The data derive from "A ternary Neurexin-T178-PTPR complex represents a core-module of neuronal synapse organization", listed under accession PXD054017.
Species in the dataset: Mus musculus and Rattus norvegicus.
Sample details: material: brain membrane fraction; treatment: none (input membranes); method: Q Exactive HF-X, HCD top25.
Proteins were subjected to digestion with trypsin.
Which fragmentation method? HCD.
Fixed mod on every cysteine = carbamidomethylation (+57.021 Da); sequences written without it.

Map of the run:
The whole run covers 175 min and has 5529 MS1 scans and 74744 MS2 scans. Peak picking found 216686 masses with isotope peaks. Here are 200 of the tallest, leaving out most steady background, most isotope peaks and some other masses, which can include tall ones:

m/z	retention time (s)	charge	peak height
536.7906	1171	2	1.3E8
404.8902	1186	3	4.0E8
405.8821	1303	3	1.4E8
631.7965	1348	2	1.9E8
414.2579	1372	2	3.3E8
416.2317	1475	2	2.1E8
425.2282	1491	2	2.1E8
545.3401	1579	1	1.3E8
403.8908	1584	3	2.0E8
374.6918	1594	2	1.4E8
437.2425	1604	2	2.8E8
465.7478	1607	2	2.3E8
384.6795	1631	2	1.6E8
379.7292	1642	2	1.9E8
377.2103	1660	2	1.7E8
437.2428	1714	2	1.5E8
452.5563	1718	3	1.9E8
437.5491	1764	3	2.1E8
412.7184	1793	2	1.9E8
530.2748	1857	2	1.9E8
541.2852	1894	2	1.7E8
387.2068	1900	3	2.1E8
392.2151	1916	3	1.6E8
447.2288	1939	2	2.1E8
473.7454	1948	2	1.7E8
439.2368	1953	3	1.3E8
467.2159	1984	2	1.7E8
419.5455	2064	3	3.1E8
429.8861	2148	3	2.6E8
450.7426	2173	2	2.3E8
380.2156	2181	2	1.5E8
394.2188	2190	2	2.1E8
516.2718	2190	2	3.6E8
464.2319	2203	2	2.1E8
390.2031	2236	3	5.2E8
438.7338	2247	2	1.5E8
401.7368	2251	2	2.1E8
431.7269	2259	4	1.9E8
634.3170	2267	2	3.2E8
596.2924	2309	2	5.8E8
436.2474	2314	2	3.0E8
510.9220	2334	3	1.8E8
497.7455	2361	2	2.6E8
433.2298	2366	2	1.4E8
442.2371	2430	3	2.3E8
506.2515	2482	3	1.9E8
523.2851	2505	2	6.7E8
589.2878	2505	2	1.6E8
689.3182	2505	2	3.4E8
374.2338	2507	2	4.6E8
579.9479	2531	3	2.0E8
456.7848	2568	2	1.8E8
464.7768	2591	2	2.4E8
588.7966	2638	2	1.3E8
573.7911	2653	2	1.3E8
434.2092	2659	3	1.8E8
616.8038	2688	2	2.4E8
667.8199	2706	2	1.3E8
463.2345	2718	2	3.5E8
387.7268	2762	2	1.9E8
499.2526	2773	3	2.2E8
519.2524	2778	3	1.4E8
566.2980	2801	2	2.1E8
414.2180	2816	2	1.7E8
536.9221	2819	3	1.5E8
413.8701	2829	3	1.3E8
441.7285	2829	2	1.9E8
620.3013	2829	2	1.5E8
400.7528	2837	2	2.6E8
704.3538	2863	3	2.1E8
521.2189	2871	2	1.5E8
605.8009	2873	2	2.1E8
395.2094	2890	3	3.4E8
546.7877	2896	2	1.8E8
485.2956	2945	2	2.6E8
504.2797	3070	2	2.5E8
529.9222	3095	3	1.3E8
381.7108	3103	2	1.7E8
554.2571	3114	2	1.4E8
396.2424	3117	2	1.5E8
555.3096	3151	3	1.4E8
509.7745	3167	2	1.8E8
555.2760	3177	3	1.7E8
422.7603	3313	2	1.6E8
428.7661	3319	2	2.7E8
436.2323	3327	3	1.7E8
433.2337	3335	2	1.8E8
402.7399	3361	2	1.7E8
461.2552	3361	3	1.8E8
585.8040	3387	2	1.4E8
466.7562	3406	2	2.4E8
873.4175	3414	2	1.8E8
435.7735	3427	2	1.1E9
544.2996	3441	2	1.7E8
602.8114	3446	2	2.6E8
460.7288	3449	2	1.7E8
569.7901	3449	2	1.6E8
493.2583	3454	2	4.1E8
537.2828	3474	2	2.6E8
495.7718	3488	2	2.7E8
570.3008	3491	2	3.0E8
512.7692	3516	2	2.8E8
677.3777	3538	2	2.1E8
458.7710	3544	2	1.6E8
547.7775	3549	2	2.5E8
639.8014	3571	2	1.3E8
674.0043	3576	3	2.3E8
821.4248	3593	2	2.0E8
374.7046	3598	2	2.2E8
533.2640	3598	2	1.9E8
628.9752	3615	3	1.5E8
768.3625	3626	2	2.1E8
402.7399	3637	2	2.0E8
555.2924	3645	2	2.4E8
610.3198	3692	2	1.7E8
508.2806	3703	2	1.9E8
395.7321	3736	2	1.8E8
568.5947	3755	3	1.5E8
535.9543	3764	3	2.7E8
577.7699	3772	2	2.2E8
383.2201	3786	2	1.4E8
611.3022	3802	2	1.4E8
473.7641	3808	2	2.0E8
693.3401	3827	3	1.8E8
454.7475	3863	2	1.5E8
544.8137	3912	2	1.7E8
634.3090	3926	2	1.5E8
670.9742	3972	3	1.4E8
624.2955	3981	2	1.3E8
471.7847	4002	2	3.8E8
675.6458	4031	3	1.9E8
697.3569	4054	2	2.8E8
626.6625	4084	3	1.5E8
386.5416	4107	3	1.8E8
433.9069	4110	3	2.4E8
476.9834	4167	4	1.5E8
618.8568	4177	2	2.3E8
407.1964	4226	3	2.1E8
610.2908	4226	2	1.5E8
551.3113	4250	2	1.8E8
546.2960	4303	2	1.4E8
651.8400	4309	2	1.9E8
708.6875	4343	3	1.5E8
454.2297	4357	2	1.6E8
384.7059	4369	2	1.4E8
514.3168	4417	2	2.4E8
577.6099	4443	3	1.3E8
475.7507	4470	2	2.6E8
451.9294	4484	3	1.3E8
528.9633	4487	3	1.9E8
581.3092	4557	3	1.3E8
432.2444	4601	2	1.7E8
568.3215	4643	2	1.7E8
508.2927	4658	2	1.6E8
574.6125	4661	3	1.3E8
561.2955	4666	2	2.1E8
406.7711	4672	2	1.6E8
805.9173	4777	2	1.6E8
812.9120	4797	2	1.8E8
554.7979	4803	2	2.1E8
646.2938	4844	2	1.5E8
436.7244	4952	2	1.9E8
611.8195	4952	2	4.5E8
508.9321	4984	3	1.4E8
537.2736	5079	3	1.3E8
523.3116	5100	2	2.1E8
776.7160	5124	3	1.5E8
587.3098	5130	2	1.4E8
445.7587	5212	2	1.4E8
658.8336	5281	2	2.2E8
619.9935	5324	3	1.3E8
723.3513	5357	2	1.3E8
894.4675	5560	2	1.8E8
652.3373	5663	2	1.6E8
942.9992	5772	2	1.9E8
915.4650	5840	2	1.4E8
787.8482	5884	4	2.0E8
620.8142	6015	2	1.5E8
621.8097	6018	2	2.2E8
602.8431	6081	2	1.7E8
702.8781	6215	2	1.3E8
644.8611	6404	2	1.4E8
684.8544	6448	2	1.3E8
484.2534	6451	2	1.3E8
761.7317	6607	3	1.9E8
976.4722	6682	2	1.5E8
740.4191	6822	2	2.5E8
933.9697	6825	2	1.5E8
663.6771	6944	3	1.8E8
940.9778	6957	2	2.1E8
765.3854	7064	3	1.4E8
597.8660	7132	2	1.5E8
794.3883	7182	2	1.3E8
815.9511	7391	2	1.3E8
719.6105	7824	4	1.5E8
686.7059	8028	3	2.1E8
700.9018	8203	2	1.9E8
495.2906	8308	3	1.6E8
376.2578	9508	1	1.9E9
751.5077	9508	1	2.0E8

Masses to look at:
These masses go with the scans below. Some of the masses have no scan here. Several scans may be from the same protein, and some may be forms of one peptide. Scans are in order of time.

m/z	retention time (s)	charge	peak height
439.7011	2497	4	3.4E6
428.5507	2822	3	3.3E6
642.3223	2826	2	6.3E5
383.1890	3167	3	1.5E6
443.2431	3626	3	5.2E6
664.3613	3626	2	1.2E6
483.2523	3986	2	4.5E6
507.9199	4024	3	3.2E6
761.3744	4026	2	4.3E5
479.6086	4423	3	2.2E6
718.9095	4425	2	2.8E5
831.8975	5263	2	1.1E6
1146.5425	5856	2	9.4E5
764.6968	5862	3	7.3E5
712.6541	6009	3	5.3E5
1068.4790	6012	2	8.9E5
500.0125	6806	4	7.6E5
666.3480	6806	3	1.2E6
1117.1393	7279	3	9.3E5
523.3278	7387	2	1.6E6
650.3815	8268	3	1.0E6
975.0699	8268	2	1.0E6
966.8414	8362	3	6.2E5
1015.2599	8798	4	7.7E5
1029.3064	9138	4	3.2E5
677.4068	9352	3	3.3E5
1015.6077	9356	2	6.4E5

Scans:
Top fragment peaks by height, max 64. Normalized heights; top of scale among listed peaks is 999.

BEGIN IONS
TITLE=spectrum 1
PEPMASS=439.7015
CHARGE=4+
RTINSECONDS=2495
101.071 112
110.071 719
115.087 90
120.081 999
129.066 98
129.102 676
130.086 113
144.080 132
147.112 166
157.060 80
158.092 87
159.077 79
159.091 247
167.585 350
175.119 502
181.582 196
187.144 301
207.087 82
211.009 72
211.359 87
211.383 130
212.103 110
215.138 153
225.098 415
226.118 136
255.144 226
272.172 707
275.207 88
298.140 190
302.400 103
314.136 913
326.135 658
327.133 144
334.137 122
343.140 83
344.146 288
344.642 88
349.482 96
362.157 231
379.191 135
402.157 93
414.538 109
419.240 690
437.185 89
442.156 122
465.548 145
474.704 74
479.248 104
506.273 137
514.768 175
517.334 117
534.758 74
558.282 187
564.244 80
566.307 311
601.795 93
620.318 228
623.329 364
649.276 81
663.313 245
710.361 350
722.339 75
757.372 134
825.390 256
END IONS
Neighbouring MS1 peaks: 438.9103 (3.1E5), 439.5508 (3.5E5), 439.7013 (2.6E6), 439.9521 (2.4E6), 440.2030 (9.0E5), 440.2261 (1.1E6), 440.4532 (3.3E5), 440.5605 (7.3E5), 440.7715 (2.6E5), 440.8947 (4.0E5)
Best hit: HSHPNDDKDSGFFPR (confidence 99%)
Protein: Anion exchange protein 3 (Slc4a3, P16283)
Peak annotations:
110.07: imm. H
120.08: imm. F
158.09: y1-NH3
175.12: y1
181.58: b3(2+)
207.09: b2-H2O
212.10: PN internal
225.10: b2
255.14: y2-NH3
272.17: y2
327.13: PND internal
344.15: b3-H2O
344.64: b6(2+)
349.48: b9(3+)
362.16: b3
402.16: b7(2+)
419.24: y3
442.16: PNDD internal
465.55: y12(3+)
534.76: y9(2+)
566.31: y4
623.33: y5
710.36: y6
825.39: y7

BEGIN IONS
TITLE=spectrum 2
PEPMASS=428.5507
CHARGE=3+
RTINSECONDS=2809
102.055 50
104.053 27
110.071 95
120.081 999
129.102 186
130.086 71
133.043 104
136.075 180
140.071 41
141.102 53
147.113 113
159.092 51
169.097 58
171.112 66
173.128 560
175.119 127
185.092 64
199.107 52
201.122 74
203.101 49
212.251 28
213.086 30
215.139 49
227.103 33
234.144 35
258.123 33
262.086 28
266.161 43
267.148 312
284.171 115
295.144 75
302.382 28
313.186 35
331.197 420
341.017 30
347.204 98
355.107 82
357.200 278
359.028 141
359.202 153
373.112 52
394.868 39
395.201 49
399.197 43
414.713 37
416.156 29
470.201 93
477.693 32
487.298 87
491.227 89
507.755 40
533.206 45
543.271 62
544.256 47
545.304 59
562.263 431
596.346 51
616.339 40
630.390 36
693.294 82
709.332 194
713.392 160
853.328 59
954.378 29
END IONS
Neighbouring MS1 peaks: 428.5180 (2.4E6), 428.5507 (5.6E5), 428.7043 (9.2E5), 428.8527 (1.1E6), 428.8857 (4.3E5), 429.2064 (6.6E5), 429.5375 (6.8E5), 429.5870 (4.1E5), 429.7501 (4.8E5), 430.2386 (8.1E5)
Best hit: TPAWDPEKPSR (confidence 99%)
Protein: Anion exchange protein 3 (Slc4a3, P16283)
Peak annotations:
102.06: imm. E
159.09: imm. W
171.11: a2
175.12: y1
199.11: b2
357.20: y6(2+)
359.20: y3
394.87: y10(3+)
395.20: y10(3+) iso1
414.71: y7(2+)
487.30: y4
507.76: y8(2+)
543.27: y9(2+)
616.34: y5
713.39: y6

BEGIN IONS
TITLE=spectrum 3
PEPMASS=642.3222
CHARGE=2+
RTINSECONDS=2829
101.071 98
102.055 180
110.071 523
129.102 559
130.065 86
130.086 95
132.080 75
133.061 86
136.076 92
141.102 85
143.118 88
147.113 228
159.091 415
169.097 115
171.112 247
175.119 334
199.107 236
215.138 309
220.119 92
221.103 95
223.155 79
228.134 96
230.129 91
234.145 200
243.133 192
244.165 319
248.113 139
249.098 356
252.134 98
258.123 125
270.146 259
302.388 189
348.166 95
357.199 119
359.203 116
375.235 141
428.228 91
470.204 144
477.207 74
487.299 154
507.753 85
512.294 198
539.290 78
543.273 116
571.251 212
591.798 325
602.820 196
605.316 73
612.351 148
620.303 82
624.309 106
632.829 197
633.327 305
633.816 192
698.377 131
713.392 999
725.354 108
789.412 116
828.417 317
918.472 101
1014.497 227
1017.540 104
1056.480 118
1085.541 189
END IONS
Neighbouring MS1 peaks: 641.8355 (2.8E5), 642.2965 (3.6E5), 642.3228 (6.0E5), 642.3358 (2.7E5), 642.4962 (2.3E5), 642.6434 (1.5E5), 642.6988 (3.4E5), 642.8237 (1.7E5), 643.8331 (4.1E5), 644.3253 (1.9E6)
The same neutral mass as scan 2, at another charge and at about the same time. Recurring here: that scan's b2, y1, y3, y4, y6, y6(2+), y8(2+) and y9(2+).
Best hit: TPAWDPEKPSR (confidence 99%)
Protein: Anion exchange protein 3 (Slc4a3, P16283)
Peak annotations:
102.06: imm. E
141.10: PA-CO internal
159.09: imm. W
169.10: PA internal
171.11: a2
175.12: y1
199.11: b2
230.13: AW-CO internal
252.13: b3-H2O
258.12: AW internal
270.15: b3
357.20: y6(2+)
359.20: y3
470.20: PAWD internal
487.30: y4
507.75: y8(2+)
539.29: PEKPS internal
543.27: y9(2+)
571.25: b5
591.80: y10(2+)
633.82: precursor-NH3(2+)
713.39: y6
828.42: y7
1014.50: y8
1085.54: y9
Another precursor seems to contribute: LNDNEWHTVR [z=2] - b2 228.13, y3 375.24, y4 512.29, y5 698.38, y8 1056.48

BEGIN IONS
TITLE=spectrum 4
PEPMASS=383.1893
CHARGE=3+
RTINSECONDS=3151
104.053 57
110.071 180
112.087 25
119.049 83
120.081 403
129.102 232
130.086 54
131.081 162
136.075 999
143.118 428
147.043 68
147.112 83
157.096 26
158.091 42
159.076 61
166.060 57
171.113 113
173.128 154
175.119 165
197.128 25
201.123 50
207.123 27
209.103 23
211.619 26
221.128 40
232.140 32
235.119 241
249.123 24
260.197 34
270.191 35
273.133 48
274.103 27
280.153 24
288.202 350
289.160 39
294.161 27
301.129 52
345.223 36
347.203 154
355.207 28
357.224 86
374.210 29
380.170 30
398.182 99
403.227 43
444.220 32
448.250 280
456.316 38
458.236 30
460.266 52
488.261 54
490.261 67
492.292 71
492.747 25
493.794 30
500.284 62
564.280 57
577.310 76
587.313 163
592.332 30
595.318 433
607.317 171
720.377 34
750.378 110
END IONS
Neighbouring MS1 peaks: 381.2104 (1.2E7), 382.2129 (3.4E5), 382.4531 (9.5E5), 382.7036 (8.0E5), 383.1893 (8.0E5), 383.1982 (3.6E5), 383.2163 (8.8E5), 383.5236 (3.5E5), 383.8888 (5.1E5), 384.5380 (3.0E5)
Best hit: YPHYPSDLR (confidence 99%)
Protein: Anion exchange protein 3 (Slc4a3, P16283)
Peak annotations:
110.07: imm. H
112.09: imm. R-NH3
136.08: imm. Y
158.09: y1-NH3
175.12: y1
270.19: y2-H2O
288.20: y2
294.16: y5(2+)
380.17: b3-H2O
398.18: b3
403.23: y3
444.22: y7(2+)
490.26: y4
492.75: y8(2+)
587.31: y5
750.38: y6

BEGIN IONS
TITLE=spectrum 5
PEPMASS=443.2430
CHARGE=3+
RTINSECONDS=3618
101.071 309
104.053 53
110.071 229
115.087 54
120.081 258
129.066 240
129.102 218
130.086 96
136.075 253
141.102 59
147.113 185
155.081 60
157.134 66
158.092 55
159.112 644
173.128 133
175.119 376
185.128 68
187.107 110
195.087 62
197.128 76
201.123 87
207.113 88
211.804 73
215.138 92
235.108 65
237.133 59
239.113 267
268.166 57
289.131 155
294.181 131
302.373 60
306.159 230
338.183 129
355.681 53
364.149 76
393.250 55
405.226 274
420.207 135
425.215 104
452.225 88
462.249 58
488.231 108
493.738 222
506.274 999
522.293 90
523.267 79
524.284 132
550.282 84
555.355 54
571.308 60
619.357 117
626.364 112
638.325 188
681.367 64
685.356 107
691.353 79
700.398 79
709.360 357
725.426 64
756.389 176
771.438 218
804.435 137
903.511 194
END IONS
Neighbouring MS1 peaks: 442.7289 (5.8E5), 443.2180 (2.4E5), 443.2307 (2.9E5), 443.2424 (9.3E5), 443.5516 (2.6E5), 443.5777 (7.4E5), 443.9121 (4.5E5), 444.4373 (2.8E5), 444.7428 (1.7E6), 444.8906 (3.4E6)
Best hit: SVTHVNALTVMR (confidence 99%)
Protein: Anion exchange protein 3 (Slc4a3, P16283)
Peak annotations:
104.05: imm. M
110.07: imm. H
157.13: AL-CO internal
158.09: y1-NH3
159.11: a2
173.13: VT-CO internal
175.12: y1
185.13: AL internal
187.11: b2
197.13: LT-H2O internal
201.12: VT internal
215.14: LT internal
237.13: HV internal
239.11: TH internal
289.13: y2-NH3
306.16: y2
338.18: VTH internal
405.23: y3
425.22: b4
452.23: THVN internal
462.25: b9(2+)
506.27: y4
524.28: b5
571.31: y10(2+)
619.36: y5
638.33: b6
681.37: a7
691.35: b7-H2O
709.36: b7
804.44: y7
903.51: y8

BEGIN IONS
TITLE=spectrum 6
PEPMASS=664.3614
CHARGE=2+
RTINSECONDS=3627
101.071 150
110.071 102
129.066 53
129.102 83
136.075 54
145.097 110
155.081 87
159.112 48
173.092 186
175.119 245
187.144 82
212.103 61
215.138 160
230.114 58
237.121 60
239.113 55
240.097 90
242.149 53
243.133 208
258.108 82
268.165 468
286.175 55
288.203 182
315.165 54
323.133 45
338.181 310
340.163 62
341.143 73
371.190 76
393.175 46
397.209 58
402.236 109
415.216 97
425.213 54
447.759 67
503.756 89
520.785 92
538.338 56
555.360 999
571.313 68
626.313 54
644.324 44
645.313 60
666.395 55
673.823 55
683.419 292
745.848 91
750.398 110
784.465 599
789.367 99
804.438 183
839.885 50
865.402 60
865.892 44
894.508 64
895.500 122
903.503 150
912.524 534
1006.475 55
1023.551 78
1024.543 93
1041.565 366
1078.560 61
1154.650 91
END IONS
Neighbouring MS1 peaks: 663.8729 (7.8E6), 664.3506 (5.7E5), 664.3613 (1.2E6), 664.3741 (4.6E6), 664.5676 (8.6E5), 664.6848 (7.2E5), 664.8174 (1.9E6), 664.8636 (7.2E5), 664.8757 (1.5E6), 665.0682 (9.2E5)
The same neutral mass as scan 5, in a different charge state and at about the same time. Shared peaks include that scan's b4, y1, y7, y8 and y10(2+).
Best hit: SVTHVNALTVMR (confidence 90%)
Protein: Anion exchange protein 3 (Slc4a3, P16283)
Peak annotations:
110.07: imm. H
159.11: a2
175.12: y1
425.21: b4
520.79: y9(2+)
571.31: y10(2+)
804.44: y7
903.50: y8
Another precursor seems to contribute: ATLEQTQPAVLR [z=2] - b2 173.09, b3 286.18, y2 288.20, b4 415.22, y5 555.36, b6 644.32, y6 683.42, y7 784.47, y8 912.52, y9 1041.57, y10 1154.65

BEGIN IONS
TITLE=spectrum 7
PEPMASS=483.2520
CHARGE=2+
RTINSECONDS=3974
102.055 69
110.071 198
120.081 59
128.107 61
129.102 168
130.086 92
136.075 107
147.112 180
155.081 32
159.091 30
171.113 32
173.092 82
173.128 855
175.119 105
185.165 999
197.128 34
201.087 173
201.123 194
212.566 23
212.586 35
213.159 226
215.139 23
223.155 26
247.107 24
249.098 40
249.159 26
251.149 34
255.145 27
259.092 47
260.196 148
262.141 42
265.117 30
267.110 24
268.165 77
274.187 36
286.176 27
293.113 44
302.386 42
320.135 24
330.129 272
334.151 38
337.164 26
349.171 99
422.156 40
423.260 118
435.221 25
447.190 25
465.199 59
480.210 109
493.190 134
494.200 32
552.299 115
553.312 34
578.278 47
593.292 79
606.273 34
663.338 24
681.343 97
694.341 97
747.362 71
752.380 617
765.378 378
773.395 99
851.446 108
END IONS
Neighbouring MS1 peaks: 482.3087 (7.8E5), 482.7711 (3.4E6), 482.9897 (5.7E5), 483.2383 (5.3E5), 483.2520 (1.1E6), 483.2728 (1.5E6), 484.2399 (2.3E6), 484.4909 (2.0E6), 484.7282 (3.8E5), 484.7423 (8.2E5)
Best hit: SIATLMSDK (confidence 98%)
Protein: Anion exchange protein 3 (Slc4a3, P16283)
Peak annotations:
129.10: y1-H2O
130.09: y1-NH3
147.11: y1
173.13: a2
201.12: b2
262.14: y2
268.17: IAT-H2O internal
286.18: IAT internal
349.17: y3
447.19: LMSD internal
480.21: y4
593.29: y5
694.34: y6
747.36: y7-H2O
765.38: y7
Another precursor seems to contribute: LVAEEYLK [z=2] - b2 213.16, y2 260.20, y3 423.26, y4 552.30, y5 681.34, y6 752.38, y7 851.45

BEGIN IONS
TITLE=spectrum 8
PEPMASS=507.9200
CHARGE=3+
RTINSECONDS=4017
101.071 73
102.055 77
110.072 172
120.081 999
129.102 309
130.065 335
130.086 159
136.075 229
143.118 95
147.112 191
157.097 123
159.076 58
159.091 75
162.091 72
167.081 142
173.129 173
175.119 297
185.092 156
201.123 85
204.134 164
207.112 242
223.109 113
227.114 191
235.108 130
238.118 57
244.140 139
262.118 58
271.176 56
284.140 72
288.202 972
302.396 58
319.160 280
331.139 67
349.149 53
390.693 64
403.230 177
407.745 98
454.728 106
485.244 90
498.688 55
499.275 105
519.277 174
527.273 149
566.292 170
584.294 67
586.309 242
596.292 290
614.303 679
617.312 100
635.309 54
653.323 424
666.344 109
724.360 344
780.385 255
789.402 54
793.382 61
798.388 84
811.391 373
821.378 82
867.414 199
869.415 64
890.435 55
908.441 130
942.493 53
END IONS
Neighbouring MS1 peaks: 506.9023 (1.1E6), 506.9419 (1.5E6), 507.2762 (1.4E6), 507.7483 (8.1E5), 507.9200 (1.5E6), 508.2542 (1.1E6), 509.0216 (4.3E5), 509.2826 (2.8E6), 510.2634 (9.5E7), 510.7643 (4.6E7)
Best hit: SRPWSPSASYDLR (confidence 99%)
Protein: Anion exchange protein 3 (Slc4a3, P16283)
Peak annotations:
136.08: imm. Y
157.10: SP-CO internal
159.08: SA internal
159.09: imm. W
167.08: SP-H2O internal
175.12: y1
185.09: SP internal
227.11: b2-NH3
244.14: b2
271.18: y2-NH3
284.14: PW internal
288.20: y2
390.69: b7-H2O(2+)
403.23: y3
454.73: y8(2+)
499.28: a4
527.27: b4
566.29: y4
586.31: a5
596.29: b5-H2O
614.30: b5
635.31: y5-H2O
653.32: y5
724.36: y6
780.39: b7-H2O
793.38: y7-H2O
798.39: b7
811.39: y7
869.42: b8
890.44: y8-H2O
908.44: y8

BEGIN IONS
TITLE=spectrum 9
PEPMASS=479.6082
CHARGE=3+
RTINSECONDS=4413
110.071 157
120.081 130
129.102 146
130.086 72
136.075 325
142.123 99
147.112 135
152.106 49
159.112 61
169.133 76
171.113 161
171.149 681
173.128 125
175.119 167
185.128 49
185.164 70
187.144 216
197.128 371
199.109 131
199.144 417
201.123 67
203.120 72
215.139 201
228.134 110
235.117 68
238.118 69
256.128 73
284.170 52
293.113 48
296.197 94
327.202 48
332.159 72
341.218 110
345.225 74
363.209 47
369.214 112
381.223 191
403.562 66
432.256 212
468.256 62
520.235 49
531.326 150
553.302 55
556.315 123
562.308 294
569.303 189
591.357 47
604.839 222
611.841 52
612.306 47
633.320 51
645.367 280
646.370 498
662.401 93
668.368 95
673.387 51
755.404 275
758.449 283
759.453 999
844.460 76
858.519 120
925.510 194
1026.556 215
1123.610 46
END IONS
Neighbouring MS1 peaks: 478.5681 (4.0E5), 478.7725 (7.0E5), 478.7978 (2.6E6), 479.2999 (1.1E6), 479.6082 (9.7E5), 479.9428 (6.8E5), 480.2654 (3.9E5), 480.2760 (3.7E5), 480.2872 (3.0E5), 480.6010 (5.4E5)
Best hit: LTVPTGLSVTSPHK (confidence 99%)
Protein: Anion exchange protein 3 (Slc4a3, P16283)
Peak annotations:
110.07: imm. H
129.10: y1-H2O
130.09: y1-NH3
147.11: y1
187.14: a2
197.13: b2-H2O
215.14: b2
238.12: PTG-H2O internal
256.13: PTG internal
284.17: y2
296.20: b3-H2O
363.21: y3-H2O
381.22: y3
468.26: y4
553.30: y11-H2O(2+)
562.31: y11(2+)
569.30: y5
611.84: y12(2+)
668.37: y6
755.40: y7
925.51: y9
1026.56: y10
1123.61: y11
Another precursor seems to contribute: TPVAVVFAR [z=2] - y1 175.12, b2 199.11, b4 369.21, y5 591.36, y6 662.40, y8 858.52

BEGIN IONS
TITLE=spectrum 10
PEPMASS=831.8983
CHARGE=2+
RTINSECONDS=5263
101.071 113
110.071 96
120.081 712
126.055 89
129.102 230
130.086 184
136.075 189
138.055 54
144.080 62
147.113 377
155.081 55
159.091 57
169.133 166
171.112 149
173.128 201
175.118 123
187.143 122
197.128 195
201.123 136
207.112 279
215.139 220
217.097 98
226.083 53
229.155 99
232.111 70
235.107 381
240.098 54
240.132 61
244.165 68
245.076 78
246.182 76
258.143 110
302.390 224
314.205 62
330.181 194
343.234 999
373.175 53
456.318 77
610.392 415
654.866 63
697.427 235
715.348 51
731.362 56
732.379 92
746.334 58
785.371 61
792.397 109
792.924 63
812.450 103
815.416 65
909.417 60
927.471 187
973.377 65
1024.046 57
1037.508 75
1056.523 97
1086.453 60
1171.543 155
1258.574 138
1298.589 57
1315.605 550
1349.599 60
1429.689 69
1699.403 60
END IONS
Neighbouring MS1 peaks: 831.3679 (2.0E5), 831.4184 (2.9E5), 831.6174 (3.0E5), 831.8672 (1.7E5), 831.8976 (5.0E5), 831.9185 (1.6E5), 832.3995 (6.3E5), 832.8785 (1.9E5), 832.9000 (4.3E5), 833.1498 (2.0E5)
Best hit: FSIGSDEDDSPGLPVK (confidence 99%)
Protein: Anion exchange protein 3 (Slc4a3, P16283)
Peak annotations:
120.08: imm. F
129.10: y1-H2O
130.09: y1-NH3
147.11: y1
155.08: PG internal
169.13: PV-CO internal
171.11: IG internal
173.13: SI-CO internal
197.13: PV internal
201.12: SI internal
207.11: a2
217.10: b2-H2O
229.16: y2-NH3
235.11: b2
240.13: SIG-H2O internal
245.08: DE internal
246.18: y2
258.14: SIG internal
330.18: b3-H2O
343.23: y3
373.18: IGSD internal
456.32: y4
610.39: y6
697.43: y7
812.45: y8
927.47: y9
1056.52: y10
1171.54: y11
1258.57: y12
1298.59: y13-NH3
1315.61: y13

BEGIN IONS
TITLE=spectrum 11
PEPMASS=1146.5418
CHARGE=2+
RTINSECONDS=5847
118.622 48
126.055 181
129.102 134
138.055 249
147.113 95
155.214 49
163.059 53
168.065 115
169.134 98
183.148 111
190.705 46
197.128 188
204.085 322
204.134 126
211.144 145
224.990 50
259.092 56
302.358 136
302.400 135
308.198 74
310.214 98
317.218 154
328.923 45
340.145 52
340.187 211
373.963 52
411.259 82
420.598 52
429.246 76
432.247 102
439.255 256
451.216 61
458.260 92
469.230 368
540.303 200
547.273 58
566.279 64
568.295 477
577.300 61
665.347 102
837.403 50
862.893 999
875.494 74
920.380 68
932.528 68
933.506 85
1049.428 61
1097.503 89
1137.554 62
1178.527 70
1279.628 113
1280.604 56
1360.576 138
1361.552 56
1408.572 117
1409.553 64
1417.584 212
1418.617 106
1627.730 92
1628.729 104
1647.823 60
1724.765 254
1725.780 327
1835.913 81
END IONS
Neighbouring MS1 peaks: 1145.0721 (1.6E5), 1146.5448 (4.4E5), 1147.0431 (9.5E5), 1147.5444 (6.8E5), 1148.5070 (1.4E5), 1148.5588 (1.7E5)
Best hit: VPLEEPPLGPDVEEEDDDLGK (confidence 99%)
Protein: Anion exchange protein 3 (Slc4a3, P16283)
Peak annotations:
129.10: y1-H2O
147.11: y1
169.13: a2
183.15: PL-CO internal
197.13: b2
204.13: y2
211.14: PL internal
259.09: EE internal
308.20: PPL internal
310.21: b3
317.22: y3
340.19: PLE internal
411.26: a4
432.25: y4
439.26: b4
469.23: PLEE internal
540.30: a5
547.27: y5
566.28: PLEEP internal
568.30: b5
577.30: PPLGPD internal
665.35: b6
862.89: y16(2+)
875.49: b8
920.38: y8
932.53: b9
1049.43: y9
1137.55: precursor-H2O(2+)
1360.58: y12
1417.58: y13
1627.73: y15
1628.73: y15 iso1
1724.77: y16
1725.78: y16 iso1

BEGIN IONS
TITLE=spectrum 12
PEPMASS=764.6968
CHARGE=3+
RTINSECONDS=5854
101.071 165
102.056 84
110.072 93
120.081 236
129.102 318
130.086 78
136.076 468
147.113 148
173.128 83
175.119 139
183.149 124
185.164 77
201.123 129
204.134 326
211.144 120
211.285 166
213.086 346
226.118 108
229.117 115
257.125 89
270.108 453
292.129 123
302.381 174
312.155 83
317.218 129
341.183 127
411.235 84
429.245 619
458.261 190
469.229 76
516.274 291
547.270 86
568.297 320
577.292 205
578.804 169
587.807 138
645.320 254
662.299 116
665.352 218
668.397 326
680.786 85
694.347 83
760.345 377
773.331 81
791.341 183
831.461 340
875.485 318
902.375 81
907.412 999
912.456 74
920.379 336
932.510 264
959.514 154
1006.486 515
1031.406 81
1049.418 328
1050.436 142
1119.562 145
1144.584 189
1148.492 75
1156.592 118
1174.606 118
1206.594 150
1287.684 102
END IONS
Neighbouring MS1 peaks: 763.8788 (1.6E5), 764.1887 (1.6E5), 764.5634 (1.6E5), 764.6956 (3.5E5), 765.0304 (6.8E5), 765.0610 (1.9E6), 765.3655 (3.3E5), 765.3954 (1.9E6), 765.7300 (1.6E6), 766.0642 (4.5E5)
Same neutral mass as scan 11, at another charge and at about the same time. Shared peaks include that scan's b8, b9, y1, y2, y3, y5, y8 and y9.
Best hit: VPLEEPPLGPDVEEEDDDLGK (confidence 99%)
Protein: Anion exchange protein 3 (Slc4a3, P16283)
Peak annotations:
102.06: imm. E
129.10: y1-H2O
130.09: y1-NH3
147.11: y1
204.13: y2
270.11: GPD internal
312.16: PDV internal
317.22: y3
469.23: PLEE internal
547.27: y5
568.30: b5
577.29: PPLGPD internal
662.30: y6
665.35: b6
680.79: y12(2+)
773.33: y7-H2O
791.34: y7
875.49: b8
902.38: y8-H2O
920.38: y8
932.51: b9
1031.41: y9-H2O
1049.42: y9
1050.44: y9 iso1
1144.58: b11
1148.49: y10
Another precursor seems to contribute: KTLDPLYQQSLVFDESPQGK [z=3] - y4 429.25, b4 458.26, y5 516.27, y6 645.32, b6 668.40, y7 760.35, b7 831.46, y8 907.41, b8 959.51, y9 1006.49, y10 1119.56, b10 1174.61, y11 1206.59, b11 1287.68

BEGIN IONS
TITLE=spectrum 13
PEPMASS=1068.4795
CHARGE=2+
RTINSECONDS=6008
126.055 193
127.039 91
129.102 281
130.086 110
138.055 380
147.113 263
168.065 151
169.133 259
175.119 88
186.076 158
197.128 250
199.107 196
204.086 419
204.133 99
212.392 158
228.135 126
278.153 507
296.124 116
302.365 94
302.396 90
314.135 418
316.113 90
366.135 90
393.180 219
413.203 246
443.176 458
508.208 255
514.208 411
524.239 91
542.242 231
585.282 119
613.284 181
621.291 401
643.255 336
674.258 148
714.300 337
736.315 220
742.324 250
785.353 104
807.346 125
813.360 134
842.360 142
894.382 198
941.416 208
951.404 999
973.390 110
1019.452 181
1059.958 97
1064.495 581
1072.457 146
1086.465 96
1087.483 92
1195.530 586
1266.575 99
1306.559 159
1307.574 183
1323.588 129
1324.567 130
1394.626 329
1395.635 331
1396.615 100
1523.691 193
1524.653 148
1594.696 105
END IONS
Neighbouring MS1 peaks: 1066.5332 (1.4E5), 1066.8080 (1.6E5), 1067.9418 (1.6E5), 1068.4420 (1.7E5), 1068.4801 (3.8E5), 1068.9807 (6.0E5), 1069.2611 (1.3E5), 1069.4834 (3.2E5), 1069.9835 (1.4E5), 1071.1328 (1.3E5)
Best hit: VPTDEAEAQMLGSADLDDMK (confidence 99%)
Protein: Anion exchange protein 3 (Slc4a3, P16283)
Peak annotations:
129.10: y1-H2O
130.09: y1-NH3
147.11: y1
169.13: a2
197.13: b2
199.11: PT internal
278.15: y2
296.12: PTD-H2O internal
314.14: PTD internal
316.11: DEA internal
393.18: y3
413.20: b4
443.18: PTDE internal
508.21: y4
514.21: PTDEA internal
524.24: b5-H2O
542.24: b5
585.28: a6
613.28: b6
621.29: y5
643.26: PTDEAE internal
736.32: y6
742.32: b7
807.35: y7
813.36: b8
894.38: y8
941.42: b9
951.40: y9
1059.96: precursor-NH3(2+)
1064.50: y10
1072.46: b10
1195.53: y11
1306.56: y12-NH3
1307.57: y12-NH3 iso1
1323.59: y12
1394.63: y13
1395.64: y13 iso1
1594.70: y15

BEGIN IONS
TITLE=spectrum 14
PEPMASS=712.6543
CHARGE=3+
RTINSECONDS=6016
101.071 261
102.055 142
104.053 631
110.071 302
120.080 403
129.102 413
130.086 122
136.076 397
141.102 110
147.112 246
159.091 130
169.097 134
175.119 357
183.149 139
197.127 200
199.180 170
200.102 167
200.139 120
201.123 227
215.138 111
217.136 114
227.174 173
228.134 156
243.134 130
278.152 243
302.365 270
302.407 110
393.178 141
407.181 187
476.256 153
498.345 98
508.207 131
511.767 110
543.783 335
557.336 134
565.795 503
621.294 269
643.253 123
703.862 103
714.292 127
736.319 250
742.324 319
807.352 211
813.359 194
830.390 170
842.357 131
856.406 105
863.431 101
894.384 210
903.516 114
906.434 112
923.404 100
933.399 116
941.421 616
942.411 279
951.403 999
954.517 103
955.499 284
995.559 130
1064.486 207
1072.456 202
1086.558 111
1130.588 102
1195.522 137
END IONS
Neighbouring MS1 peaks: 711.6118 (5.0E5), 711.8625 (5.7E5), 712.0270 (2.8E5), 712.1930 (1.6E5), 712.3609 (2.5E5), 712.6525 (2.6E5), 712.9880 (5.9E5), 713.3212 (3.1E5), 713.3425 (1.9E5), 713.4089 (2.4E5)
The same neutral mass as scan 13, at another charge and at about the same time. Shared peaks include scan 13's y4, y5, y6, y7, y8, y9, y10 and y11.
Best hit: VPTDEAEAQMLGSADLDDMK (confidence 99%)
Protein: Anion exchange protein 3 (Slc4a3, P16283)
Peak annotations:
101.07: imm. Q
102.06: imm. E
104.05: imm. M
129.10: y1-H2O
130.09: y1-NH3
147.11: y1
197.13: b2
200.10: AQ internal
278.15: y2
393.18: y3
508.21: y4
621.29: y5
643.25: PTDEAE internal
736.32: y6
742.32: b7
807.35: y7
813.36: b8
894.38: y8
923.40: b9-H2O
933.40: y9-H2O
941.42: b9
942.41: b9 iso1
951.40: y9
1064.49: y10
1072.46: b10
1195.52: y11

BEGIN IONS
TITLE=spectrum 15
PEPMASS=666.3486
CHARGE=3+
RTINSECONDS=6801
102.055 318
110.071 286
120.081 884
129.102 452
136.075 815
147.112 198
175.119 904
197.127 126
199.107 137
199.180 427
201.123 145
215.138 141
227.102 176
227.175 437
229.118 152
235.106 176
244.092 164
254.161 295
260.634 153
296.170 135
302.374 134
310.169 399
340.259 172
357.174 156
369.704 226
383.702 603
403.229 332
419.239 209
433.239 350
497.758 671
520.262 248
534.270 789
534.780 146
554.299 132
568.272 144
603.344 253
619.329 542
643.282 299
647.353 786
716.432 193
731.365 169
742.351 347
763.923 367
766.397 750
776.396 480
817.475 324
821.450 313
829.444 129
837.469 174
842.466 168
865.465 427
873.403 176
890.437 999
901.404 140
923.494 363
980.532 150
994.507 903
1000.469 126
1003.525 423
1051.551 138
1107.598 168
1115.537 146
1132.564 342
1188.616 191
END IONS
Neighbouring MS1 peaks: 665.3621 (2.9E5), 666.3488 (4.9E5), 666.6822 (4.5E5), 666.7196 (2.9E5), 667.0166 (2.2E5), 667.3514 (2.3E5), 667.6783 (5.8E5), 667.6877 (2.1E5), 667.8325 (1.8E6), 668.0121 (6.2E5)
Best hit: RPHEVFVELNELMLDR (confidence 99%)
Protein: Anion exchange protein 3 (Slc4a3, P16283)
Peak annotations:
102.06: imm. E
110.07: imm. H
120.08: imm. F
175.12: y1
201.12: EV-CO internal
229.12: EV internal
244.09: NE internal
254.16: b2
260.63: b4(2+)
310.17: b5(2+)
357.17: ELN internal
383.70: b6(2+)
403.23: y3
433.24: b7(2+)
497.76: b8(2+)
520.26: b4
534.27: y4
554.30: b9(2+)
619.33: b5
647.35: y5
766.40: b6
776.40: y6
837.47: a7
865.47: b7
873.40: y7-NH3
890.44: y7
994.51: b8
1003.53: y8
1107.60: b9
1115.54: y9-NH3
1132.56: y9

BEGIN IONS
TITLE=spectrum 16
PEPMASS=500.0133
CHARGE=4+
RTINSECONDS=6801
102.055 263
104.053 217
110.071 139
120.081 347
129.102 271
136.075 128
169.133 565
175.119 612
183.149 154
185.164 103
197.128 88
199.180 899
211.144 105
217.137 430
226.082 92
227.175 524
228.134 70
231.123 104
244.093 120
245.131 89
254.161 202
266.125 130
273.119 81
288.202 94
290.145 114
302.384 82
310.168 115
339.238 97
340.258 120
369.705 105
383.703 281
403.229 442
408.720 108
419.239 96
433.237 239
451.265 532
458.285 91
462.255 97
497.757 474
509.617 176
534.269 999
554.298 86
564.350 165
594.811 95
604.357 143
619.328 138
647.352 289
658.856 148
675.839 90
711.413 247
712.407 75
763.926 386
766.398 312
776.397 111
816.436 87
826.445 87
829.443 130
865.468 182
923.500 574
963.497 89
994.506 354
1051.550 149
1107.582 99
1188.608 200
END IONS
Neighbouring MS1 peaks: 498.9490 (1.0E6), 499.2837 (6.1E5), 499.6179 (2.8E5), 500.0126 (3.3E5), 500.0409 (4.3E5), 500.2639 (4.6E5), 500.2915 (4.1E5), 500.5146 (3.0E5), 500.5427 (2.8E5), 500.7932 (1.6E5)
Same neutral mass as scan 15, at another charge and at about the same time. The peaks in common include scan 15's b8(2+), b9, b9(2+), y1, y3, y4, y5 and y6.
Best hit: RPHEVFVELNELMLDR (confidence 99%)
Protein: Anion exchange protein 3 (Slc4a3, P16283)
Peak annotations:
102.06: imm. E
104.05: imm. M
110.07: imm. H
120.08: imm. F
175.12: y1
217.14: LM-CO internal
226.08: NE-H2O internal
228.13: LN internal
244.09: NE internal
245.13: LM internal
254.16: b2
273.12: y2-NH3
290.15: y2
310.17: b5(2+)
383.70: b6(2+)
403.23: y3
433.24: b7(2+)
497.76: b8(2+)
534.27: y4
554.30: b9(2+)
619.33: b5
647.35: y5
675.84: b11(2+)
766.40: b6
776.40: y6
865.47: b7
994.51: b8
1107.58: b9
Another precursor seems to contribute: LLLMPLKHQPDFIYLR [z=4] - b2 227.18, y2 288.20, b3 340.26, y3 451.27, y4 564.35, y5 711.41, y6 826.45, y7 923.50, y8 1051.55, y9 1188.61

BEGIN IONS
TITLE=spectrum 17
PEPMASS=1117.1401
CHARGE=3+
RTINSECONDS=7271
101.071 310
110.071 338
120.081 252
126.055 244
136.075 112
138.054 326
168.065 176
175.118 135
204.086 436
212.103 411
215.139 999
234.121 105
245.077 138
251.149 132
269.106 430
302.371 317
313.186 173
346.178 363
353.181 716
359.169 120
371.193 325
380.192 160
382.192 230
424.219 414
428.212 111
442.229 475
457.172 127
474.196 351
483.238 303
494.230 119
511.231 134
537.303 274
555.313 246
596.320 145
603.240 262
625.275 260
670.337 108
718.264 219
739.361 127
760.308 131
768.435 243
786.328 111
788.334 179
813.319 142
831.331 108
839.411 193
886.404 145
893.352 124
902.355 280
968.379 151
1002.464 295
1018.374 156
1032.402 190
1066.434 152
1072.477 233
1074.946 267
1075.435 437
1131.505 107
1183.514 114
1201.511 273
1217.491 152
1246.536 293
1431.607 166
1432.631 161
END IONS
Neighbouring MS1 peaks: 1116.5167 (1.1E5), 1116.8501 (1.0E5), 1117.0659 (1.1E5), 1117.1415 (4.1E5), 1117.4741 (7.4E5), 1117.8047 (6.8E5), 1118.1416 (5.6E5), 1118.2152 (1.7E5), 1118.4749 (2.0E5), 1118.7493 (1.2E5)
Best hit: ELQALDSEDAEPNFDEDGQDEYNELHMPV (confidence 99%)
Protein: Anion exchange protein 3 (Slc4a3, P16283)
Peak annotations:
101.07: imm. Q
110.07: imm. H
120.08: imm. F
136.08: imm. Y
212.10: PN internal
215.14: y2
245.08: ED internal
251.15: LH internal
269.11: HM internal
313.19: LQA internal
346.18: y3
353.18: b3-H2O
359.17: PNF internal
371.19: b3
380.19: ELH internal
382.19: LHM internal
424.22: b4-H2O
428.21: QALD internal
442.23: b4
474.20: PNFD internal
483.24: y4
494.23: NELH internal
511.23: ELHM internal
537.30: b5-H2O
555.31: b5
596.32: y5
603.24: PNFDE internal
670.34: b6
718.26: PNFDED internal
739.36: b7-H2O
839.41: y7
886.40: b8
1002.46: y8
1066.43: y18-NH3(2+)
1072.48: b10
1074.95: y18(2+)
1075.44: y18(2+) iso1
1131.51: y9
1183.51: b11-H2O
1201.51: b11
1246.54: y10
1431.61: y12
1432.63: y12 iso1

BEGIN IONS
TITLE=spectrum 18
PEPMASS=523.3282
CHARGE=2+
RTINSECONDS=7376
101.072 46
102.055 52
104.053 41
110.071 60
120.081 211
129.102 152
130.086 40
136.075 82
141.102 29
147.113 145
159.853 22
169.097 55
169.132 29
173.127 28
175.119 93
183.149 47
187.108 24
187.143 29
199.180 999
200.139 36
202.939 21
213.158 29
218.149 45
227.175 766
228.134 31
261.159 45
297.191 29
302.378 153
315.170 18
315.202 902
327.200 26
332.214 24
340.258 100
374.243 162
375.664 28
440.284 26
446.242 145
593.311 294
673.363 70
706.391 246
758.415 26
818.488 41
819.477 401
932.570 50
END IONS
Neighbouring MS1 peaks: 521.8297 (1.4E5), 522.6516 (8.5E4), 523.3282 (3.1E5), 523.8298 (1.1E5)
Best hit: LLLIFMPAK (confidence 99%)
Protein: Anion exchange protein 3 (Slc4a3, P16283)
Peak annotations:
104.05: imm. M
120.08: imm. F
129.10: y1-H2O
130.09: y1-NH3
141.10: PA-CO internal
147.11: y1
169.10: PA internal
199.18: a2
200.14: y2-H2O
218.15: y2
227.18: b2
261.16: IF internal
297.19: y3-H2O
315.20: y3
340.26: b3
374.24: LIF internal
446.24: y4
593.31: y5
706.39: y6
819.48: y7
932.57: y8

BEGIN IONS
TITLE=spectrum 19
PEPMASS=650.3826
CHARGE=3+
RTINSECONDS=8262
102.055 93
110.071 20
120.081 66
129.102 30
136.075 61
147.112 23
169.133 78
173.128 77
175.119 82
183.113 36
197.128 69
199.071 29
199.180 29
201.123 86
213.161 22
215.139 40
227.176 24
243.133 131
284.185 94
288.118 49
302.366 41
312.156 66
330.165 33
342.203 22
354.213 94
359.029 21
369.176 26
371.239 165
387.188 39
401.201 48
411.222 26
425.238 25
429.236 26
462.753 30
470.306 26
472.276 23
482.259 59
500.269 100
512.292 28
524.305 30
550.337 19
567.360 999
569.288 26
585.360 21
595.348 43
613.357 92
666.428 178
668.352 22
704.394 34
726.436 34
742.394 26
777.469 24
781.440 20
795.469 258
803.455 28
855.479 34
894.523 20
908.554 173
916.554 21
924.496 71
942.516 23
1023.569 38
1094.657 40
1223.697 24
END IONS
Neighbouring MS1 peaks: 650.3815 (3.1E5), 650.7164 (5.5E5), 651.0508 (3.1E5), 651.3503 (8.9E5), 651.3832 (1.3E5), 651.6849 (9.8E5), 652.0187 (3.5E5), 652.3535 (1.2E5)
Best hit: LSEAVLLESVLEVPVPVR (confidence 99%)
Protein: Anion exchange protein 3 (Slc4a3, P16283)
Peak annotations:
102.06: imm. E
169.13: VP-CO internal
173.13: a2
175.12: y1
183.11: b2-H2O
197.13: VP internal
199.18: LL-CO internal
201.12: b2
213.16: VL internal
215.14: LE-CO internal
227.18: LL internal
243.13: LE internal
284.19: y5(2+)
288.12: SEA internal
312.16: b3-H2O
330.17: b3
342.20: VLE internal
354.21: y3-NH3
371.24: y3
387.19: SEAV internal
401.20: b4
425.24: EVPV internal
429.24: LESV internal
470.31: y4
472.28: a5
482.26: b5-H2O
500.27: b5
550.34: y5-NH3
567.36: y5
585.36: a6
595.35: b6-H2O
613.36: b6
666.43: y6
726.44: b7
795.47: y7
855.48: b8
908.55: y8
924.50: b9-H2O
942.52: b9
1023.57: b10-H2O
1094.66: y10
1223.70: y11

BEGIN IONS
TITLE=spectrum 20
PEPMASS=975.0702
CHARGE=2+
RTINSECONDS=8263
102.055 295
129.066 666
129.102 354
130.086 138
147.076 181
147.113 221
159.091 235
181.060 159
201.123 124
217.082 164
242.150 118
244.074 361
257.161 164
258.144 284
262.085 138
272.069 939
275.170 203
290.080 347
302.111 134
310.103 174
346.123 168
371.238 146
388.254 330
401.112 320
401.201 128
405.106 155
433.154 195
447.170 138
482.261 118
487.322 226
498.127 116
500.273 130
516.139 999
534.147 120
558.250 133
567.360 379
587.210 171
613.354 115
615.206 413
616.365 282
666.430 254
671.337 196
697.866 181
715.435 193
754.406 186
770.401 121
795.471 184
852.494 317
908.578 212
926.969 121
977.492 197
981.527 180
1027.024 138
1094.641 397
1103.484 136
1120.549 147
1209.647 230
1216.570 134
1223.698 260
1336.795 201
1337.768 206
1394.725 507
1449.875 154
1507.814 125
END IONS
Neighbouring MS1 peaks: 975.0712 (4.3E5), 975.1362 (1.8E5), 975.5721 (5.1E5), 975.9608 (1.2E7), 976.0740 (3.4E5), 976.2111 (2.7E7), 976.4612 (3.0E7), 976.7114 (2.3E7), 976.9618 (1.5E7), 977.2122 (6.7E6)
Same neutral mass as scan 19, at another charge and at about the same time. Recurring here: scan 19's b5, b6, y3, y5, y6, y7, y10 and y11.
Best hit: LSEAVLLESVLEVPVPVR (confidence 99%)
Protein: Anion exchange protein 3 (Slc4a3, P16283)
Peak annotations:
102.06: imm. E
201.12: b2
257.16: y2-NH3
371.24: y3
401.20: b4
482.26: b5-H2O
500.27: b5
567.36: y5
613.35: b6
666.43: y6
795.47: y7
1094.64: y10
1223.70: y11
1336.80: y12
1449.88: y13
Another precursor seems to contribute: ECEDVMDWINDKEAIVTSEELGQDLEHVEVLQK [z=4] - y1 147.11, y2 275.17, b2 290.08, y3 388.25, y4 487.32, b4 534.15, y5 616.37, y6 715.44, y7 852.49, y8 981.53, y10 1209.65, y12 1394.73, y13 1507.81

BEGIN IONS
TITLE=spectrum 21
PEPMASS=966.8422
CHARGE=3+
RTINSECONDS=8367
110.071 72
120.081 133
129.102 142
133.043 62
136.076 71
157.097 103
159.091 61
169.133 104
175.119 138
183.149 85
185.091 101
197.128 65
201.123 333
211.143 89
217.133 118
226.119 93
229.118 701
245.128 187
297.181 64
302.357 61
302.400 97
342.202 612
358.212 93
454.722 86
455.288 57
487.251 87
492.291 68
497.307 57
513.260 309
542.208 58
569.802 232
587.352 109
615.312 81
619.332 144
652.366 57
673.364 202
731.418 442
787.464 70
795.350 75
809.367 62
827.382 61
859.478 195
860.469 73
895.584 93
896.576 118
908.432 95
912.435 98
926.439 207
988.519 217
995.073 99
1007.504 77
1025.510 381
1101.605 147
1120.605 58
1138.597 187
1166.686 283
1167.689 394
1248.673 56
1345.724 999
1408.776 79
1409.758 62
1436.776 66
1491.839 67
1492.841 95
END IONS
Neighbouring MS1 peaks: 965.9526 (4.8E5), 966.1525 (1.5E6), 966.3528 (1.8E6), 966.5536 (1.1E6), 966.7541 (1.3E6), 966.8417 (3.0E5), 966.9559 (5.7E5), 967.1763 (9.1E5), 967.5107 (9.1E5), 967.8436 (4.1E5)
Best hit: IPEDAEATVVLVGCVPFLEQPAAAFVR (confidence 99%)
Protein: Anion exchange protein 3 (Slc4a3, P16283)
Peak annotations:
120.08: imm. F
133.04: imm. C(cam)
175.12: y1
183.15: a2
211.14: b2
358.21: PFL internal
487.25: PFLE internal
492.29: y4
542.21: PEDAE internal
615.31: PFLEQ internal
673.36: y12(2+)
731.42: y7
809.37: b8-H2O
827.38: b8
859.48: y8
860.47: y8 iso1
908.43: b9-H2O
926.44: b9
988.52: y9
1007.50: b10-H2O
1025.51: b10
1101.61: y10
1138.60: b11
1248.67: y11
1345.72: y12

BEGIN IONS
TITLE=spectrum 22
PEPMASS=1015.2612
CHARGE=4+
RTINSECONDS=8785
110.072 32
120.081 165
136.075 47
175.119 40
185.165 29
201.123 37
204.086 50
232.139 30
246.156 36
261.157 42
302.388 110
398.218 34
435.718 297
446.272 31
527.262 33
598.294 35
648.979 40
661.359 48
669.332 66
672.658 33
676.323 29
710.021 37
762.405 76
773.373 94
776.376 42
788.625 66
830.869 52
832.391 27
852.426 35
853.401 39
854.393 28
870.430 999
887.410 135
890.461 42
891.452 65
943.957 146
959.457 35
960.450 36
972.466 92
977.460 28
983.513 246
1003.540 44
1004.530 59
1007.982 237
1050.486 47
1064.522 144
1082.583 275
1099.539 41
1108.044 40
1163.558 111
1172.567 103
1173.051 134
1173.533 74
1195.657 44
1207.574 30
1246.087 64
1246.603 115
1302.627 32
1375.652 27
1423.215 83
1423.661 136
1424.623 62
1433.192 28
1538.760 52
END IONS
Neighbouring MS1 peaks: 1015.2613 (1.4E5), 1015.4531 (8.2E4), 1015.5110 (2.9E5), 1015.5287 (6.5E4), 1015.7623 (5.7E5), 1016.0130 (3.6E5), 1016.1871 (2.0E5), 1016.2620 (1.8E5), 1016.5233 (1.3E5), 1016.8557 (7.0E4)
Best hit: LFHEAAYQADDRQDLLGAISEFLDGSIVIPPSEVEGR (confidence 99%)
Protein: Anion exchange protein 3 (Slc4a3, P16283)
Peak annotations:
110.07: imm. H
120.08: imm. F
136.08: imm. Y
175.12: y1
201.12: IS internal
232.14: y2
261.16: b2
398.22: b3
435.72: y8(2+)
527.26: b4
598.29: b5
661.36: y13-H2O(2+)
669.33: b6
676.32: y6
710.02: b19(3+)
773.37: y7
830.87: b14(2+)
832.39: b7
852.43: y8-H2O
853.40: y8-NH3
854.39: y8-NH3 iso1
870.43: y8
887.41: b15(2+)
943.96: b16(2+)
960.45: b8
972.47: b17(2+)
983.51: y9
1007.98: b18(2+)
1064.52: b19(2+)
1082.58: y10
1099.54: b20-NH3(2+)
1108.04: b20(2+)
1163.56: b21-H2O(2+)
1172.57: b21(2+)
1173.05: b21(2+) iso1
1173.53: b21(2+) iso2
1195.66: y11
1246.09: b22(2+)
1246.60: b22(2+) iso1
1302.63: b23(2+)
1423.66: b26-NH3(2+)

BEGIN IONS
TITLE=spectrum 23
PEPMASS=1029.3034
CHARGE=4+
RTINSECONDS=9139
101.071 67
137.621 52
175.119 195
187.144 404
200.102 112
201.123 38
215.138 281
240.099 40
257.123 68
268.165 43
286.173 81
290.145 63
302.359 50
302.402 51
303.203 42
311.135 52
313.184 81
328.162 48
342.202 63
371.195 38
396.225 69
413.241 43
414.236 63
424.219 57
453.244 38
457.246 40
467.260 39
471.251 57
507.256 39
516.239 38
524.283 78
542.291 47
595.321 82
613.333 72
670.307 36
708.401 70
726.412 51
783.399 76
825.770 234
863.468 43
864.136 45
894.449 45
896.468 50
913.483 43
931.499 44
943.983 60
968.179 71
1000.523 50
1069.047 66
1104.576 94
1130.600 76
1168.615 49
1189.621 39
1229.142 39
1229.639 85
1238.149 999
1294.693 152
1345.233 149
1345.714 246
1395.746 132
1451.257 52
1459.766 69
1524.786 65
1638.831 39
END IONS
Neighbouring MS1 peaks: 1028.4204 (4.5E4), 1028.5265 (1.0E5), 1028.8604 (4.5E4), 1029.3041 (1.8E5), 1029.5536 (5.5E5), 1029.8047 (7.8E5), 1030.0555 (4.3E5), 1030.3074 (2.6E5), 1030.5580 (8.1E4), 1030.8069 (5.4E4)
Best hit: TIAQGAALLDLEQTTLPGIAHLVVETMIVSDQIRPEDR (confidence 99%)
Protein: Anion exchange protein 3 (Slc4a3, P16283)
Peak annotations:
101.07: imm. Q
175.12: y1
187.14: a2
200.10: AQ internal
215.14: b2
257.12: AQG internal
268.17: b3-H2O
286.17: b3
290.15: y2
313.18: IAQ internal
328.16: y5-NH3(2+)
342.20: LLD internal
371.20: LEQ internal
396.23: b4-H2O
413.24: ALLD internal
414.24: b4
453.24: b5-H2O
457.25: y7(2+)
471.25: b5
516.24: y4
524.28: b6-H2O
542.29: b6
595.32: b7-H2O
613.33: b7
708.40: b8-H2O
726.41: b8
825.77: y22(3+)
863.47: y23(3+)
894.45: y15(2+)
896.47: y7-NH3
913.48: y7
943.98: y16(2+)
1000.52: y17(2+)
1069.05: y18(2+)
1104.58: y19(2+)
1189.62: y21(2+)
1229.14: y22-H2O(2+)
1229.64: y22-NH3(2+)
1238.15: y22(2+)
1294.69: y23(2+)
1345.23: y24(2+)
1345.71: y24(2+) iso1
1395.75: y25(2+)
1451.26: y26-NH3(2+)
1459.77: y26(2+)

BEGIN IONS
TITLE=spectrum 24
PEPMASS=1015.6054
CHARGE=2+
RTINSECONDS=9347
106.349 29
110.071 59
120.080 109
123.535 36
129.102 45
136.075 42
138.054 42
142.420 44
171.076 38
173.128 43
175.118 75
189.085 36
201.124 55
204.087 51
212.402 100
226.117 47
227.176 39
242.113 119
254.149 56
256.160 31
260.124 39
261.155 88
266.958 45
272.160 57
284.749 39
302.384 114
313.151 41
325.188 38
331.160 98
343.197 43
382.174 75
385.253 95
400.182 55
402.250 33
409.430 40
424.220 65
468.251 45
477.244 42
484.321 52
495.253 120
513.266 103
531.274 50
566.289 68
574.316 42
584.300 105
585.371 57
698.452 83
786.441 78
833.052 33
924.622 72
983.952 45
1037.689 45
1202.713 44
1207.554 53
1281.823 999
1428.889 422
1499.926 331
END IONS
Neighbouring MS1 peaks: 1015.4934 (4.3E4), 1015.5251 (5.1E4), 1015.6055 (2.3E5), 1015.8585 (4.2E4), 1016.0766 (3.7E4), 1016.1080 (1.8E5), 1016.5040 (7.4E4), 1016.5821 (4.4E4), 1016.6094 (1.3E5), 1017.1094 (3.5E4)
Best hit: STAASLAFPFLLLLTVPLR (confidence 85%) or STAASLAFPFILILTVPLR (confidence 15%)
These differ only by I and L, which have the same mass.
Protein: Anion exchange protein 3 (Slc4a3, P16283) (or a close relative)
Peak annotations for the leading candidate:
120.08: imm. F
171.08: b2-H2O
173.13: SL-CO internal
175.12: y1
189.09: b2
201.12: SL internal
227.18: LL internal
242.11: b3-H2O
254.15: ASL-H2O internal
260.12: b3
261.16: FL internal
272.16: ASL internal
313.15: b4-H2O
331.16: b4
343.20: AASL internal
385.25: y3
400.18: b5-H2O
484.32: y4
513.27: b6-H2O
531.27: b6
584.30: b7-H2O
585.37: y5
698.45: y6
924.62: y8
1037.69: y9
1281.82: y11
1428.89: y12
1499.93: y13

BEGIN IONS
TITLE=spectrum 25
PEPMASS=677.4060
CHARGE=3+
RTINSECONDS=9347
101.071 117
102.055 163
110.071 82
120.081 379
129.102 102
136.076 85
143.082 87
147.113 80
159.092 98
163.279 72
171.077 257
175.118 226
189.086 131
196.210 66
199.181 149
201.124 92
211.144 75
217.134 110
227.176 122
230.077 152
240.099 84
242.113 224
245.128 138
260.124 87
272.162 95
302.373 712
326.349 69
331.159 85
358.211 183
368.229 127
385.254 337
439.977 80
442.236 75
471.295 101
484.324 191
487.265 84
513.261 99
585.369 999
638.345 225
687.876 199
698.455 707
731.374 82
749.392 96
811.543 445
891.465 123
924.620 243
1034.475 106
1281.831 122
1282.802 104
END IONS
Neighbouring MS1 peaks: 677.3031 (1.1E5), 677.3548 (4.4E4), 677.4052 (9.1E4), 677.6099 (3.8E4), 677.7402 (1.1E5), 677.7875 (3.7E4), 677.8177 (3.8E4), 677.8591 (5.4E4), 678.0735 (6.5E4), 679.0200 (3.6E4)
The same neutral mass as scan 24, at another charge and at about the same time. Recurring here: scan 24's b4, y1, y3, y4, y5, y6, y8 and y11.
Best hit: STAASLAFPFLLLLTVPLR (confidence 85%) or STAASLAFPFILILTVPLR (confidence 15%)
These differ only by I and L, which have the same mass.
Protein: Anion exchange protein 3 (Slc4a3, P16283) (or a close relative)
Peak annotations for the leading candidate:
120.08: imm. F
143.08: AA internal
171.08: b2-H2O
175.12: y1
189.09: b2
199.18: LL-CO internal
201.12: SL internal
211.14: PL internal
217.13: FP-CO internal
227.18: LL internal
242.11: b3-H2O
245.13: FP internal
260.12: b3
272.16: ASL internal
331.16: b4
358.21: PFL internal
368.23: y3-NH3
385.25: y3
471.30: PFLL internal
484.32: y4
513.26: b6-H2O
585.37: y5
698.46: y6
731.37: b8-H2O
749.39: b8
811.54: y7
924.62: y8
1281.83: y11

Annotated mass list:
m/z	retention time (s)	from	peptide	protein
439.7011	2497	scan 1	HSHPNDDKDSGFFPR	Slc4a3
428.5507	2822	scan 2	TPAWDPEKPSR	Slc4a3
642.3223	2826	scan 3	TPAWDPEKPSR	Slc4a3
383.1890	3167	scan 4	YPHYPSDLR	Slc4a3
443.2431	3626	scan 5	SVTHVNALTVMR	Slc4a3
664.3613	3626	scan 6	SVTHVNALTVMR	Slc4a3
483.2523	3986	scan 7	SIATLMSDK	Slc4a3
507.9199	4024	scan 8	SRPWSPSASYDLR	Slc4a3
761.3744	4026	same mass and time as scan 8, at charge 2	SRPWSPSASYDLR	Slc4a3
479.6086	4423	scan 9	LTVPTGLSVTSPHK	Slc4a3
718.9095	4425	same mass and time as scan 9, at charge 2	LTVPTGLSVTSPHK	Slc4a3
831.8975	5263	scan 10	FSIGSDEDDSPGLPVK	Slc4a3
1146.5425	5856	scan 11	VPLEEPPLGPDVEEEDDDLGK	Slc4a3
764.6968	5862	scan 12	VPLEEPPLGPDVEEEDDDLGK	Slc4a3
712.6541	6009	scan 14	VPTDEAEAQMLGSADLDDMK	Slc4a3
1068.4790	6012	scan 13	VPTDEAEAQMLGSADLDDMK	Slc4a3
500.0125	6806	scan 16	RPHEVFVELNELMLDR	Slc4a3
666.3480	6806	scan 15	RPHEVFVELNELMLDR	Slc4a3
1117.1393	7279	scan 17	ELQALDSEDAEPNFDEDGQDEYNELHMPV	Slc4a3
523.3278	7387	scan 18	LLLIFMPAK	Slc4a3
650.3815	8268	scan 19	LSEAVLLESVLEVPVPVR	Slc4a3
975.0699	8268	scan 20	LSEAVLLESVLEVPVPVR	Slc4a3
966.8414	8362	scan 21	IPEDAEATVVLVGCVPFLEQPAAAFVR	Slc4a3
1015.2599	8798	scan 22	LFHEAAYQADDRQDLLGAISEFLDGSIVIPPSEVEGR	Slc4a3
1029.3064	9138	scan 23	TIAQGAALLDLEQTTLPGIAHLVVETMIVSDQIRPEDR	Slc4a3
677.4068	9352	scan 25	STAASLAFPFLLLLTVPLR	Slc4a3 (or a close relative)
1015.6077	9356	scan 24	STAASLAFPFLLLLTVPLR	Slc4a3 (or a close relative)

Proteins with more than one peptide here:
- Scans 1, 2, 3, 4, 5, 6, 7, 8, 9, 10, 11, 12, 13, 14, 15, 16, 17, 18, 19, 20, 21, 22, 23, 24 and 25: 18 peptides of Anion exchange protein 3 (Slc4a3, P16283). These scans cover residues 20-40, 54-64, 166-181, 220-232, 250-269, 316-331, 376-413, 424-438, 508-552, 573-618, 692-700, 949-962, 1048-1059, 1126-1134, 1169-1187 and 1199-1227 of its 1227 residues. 1 of the peptides could also come from a close relative.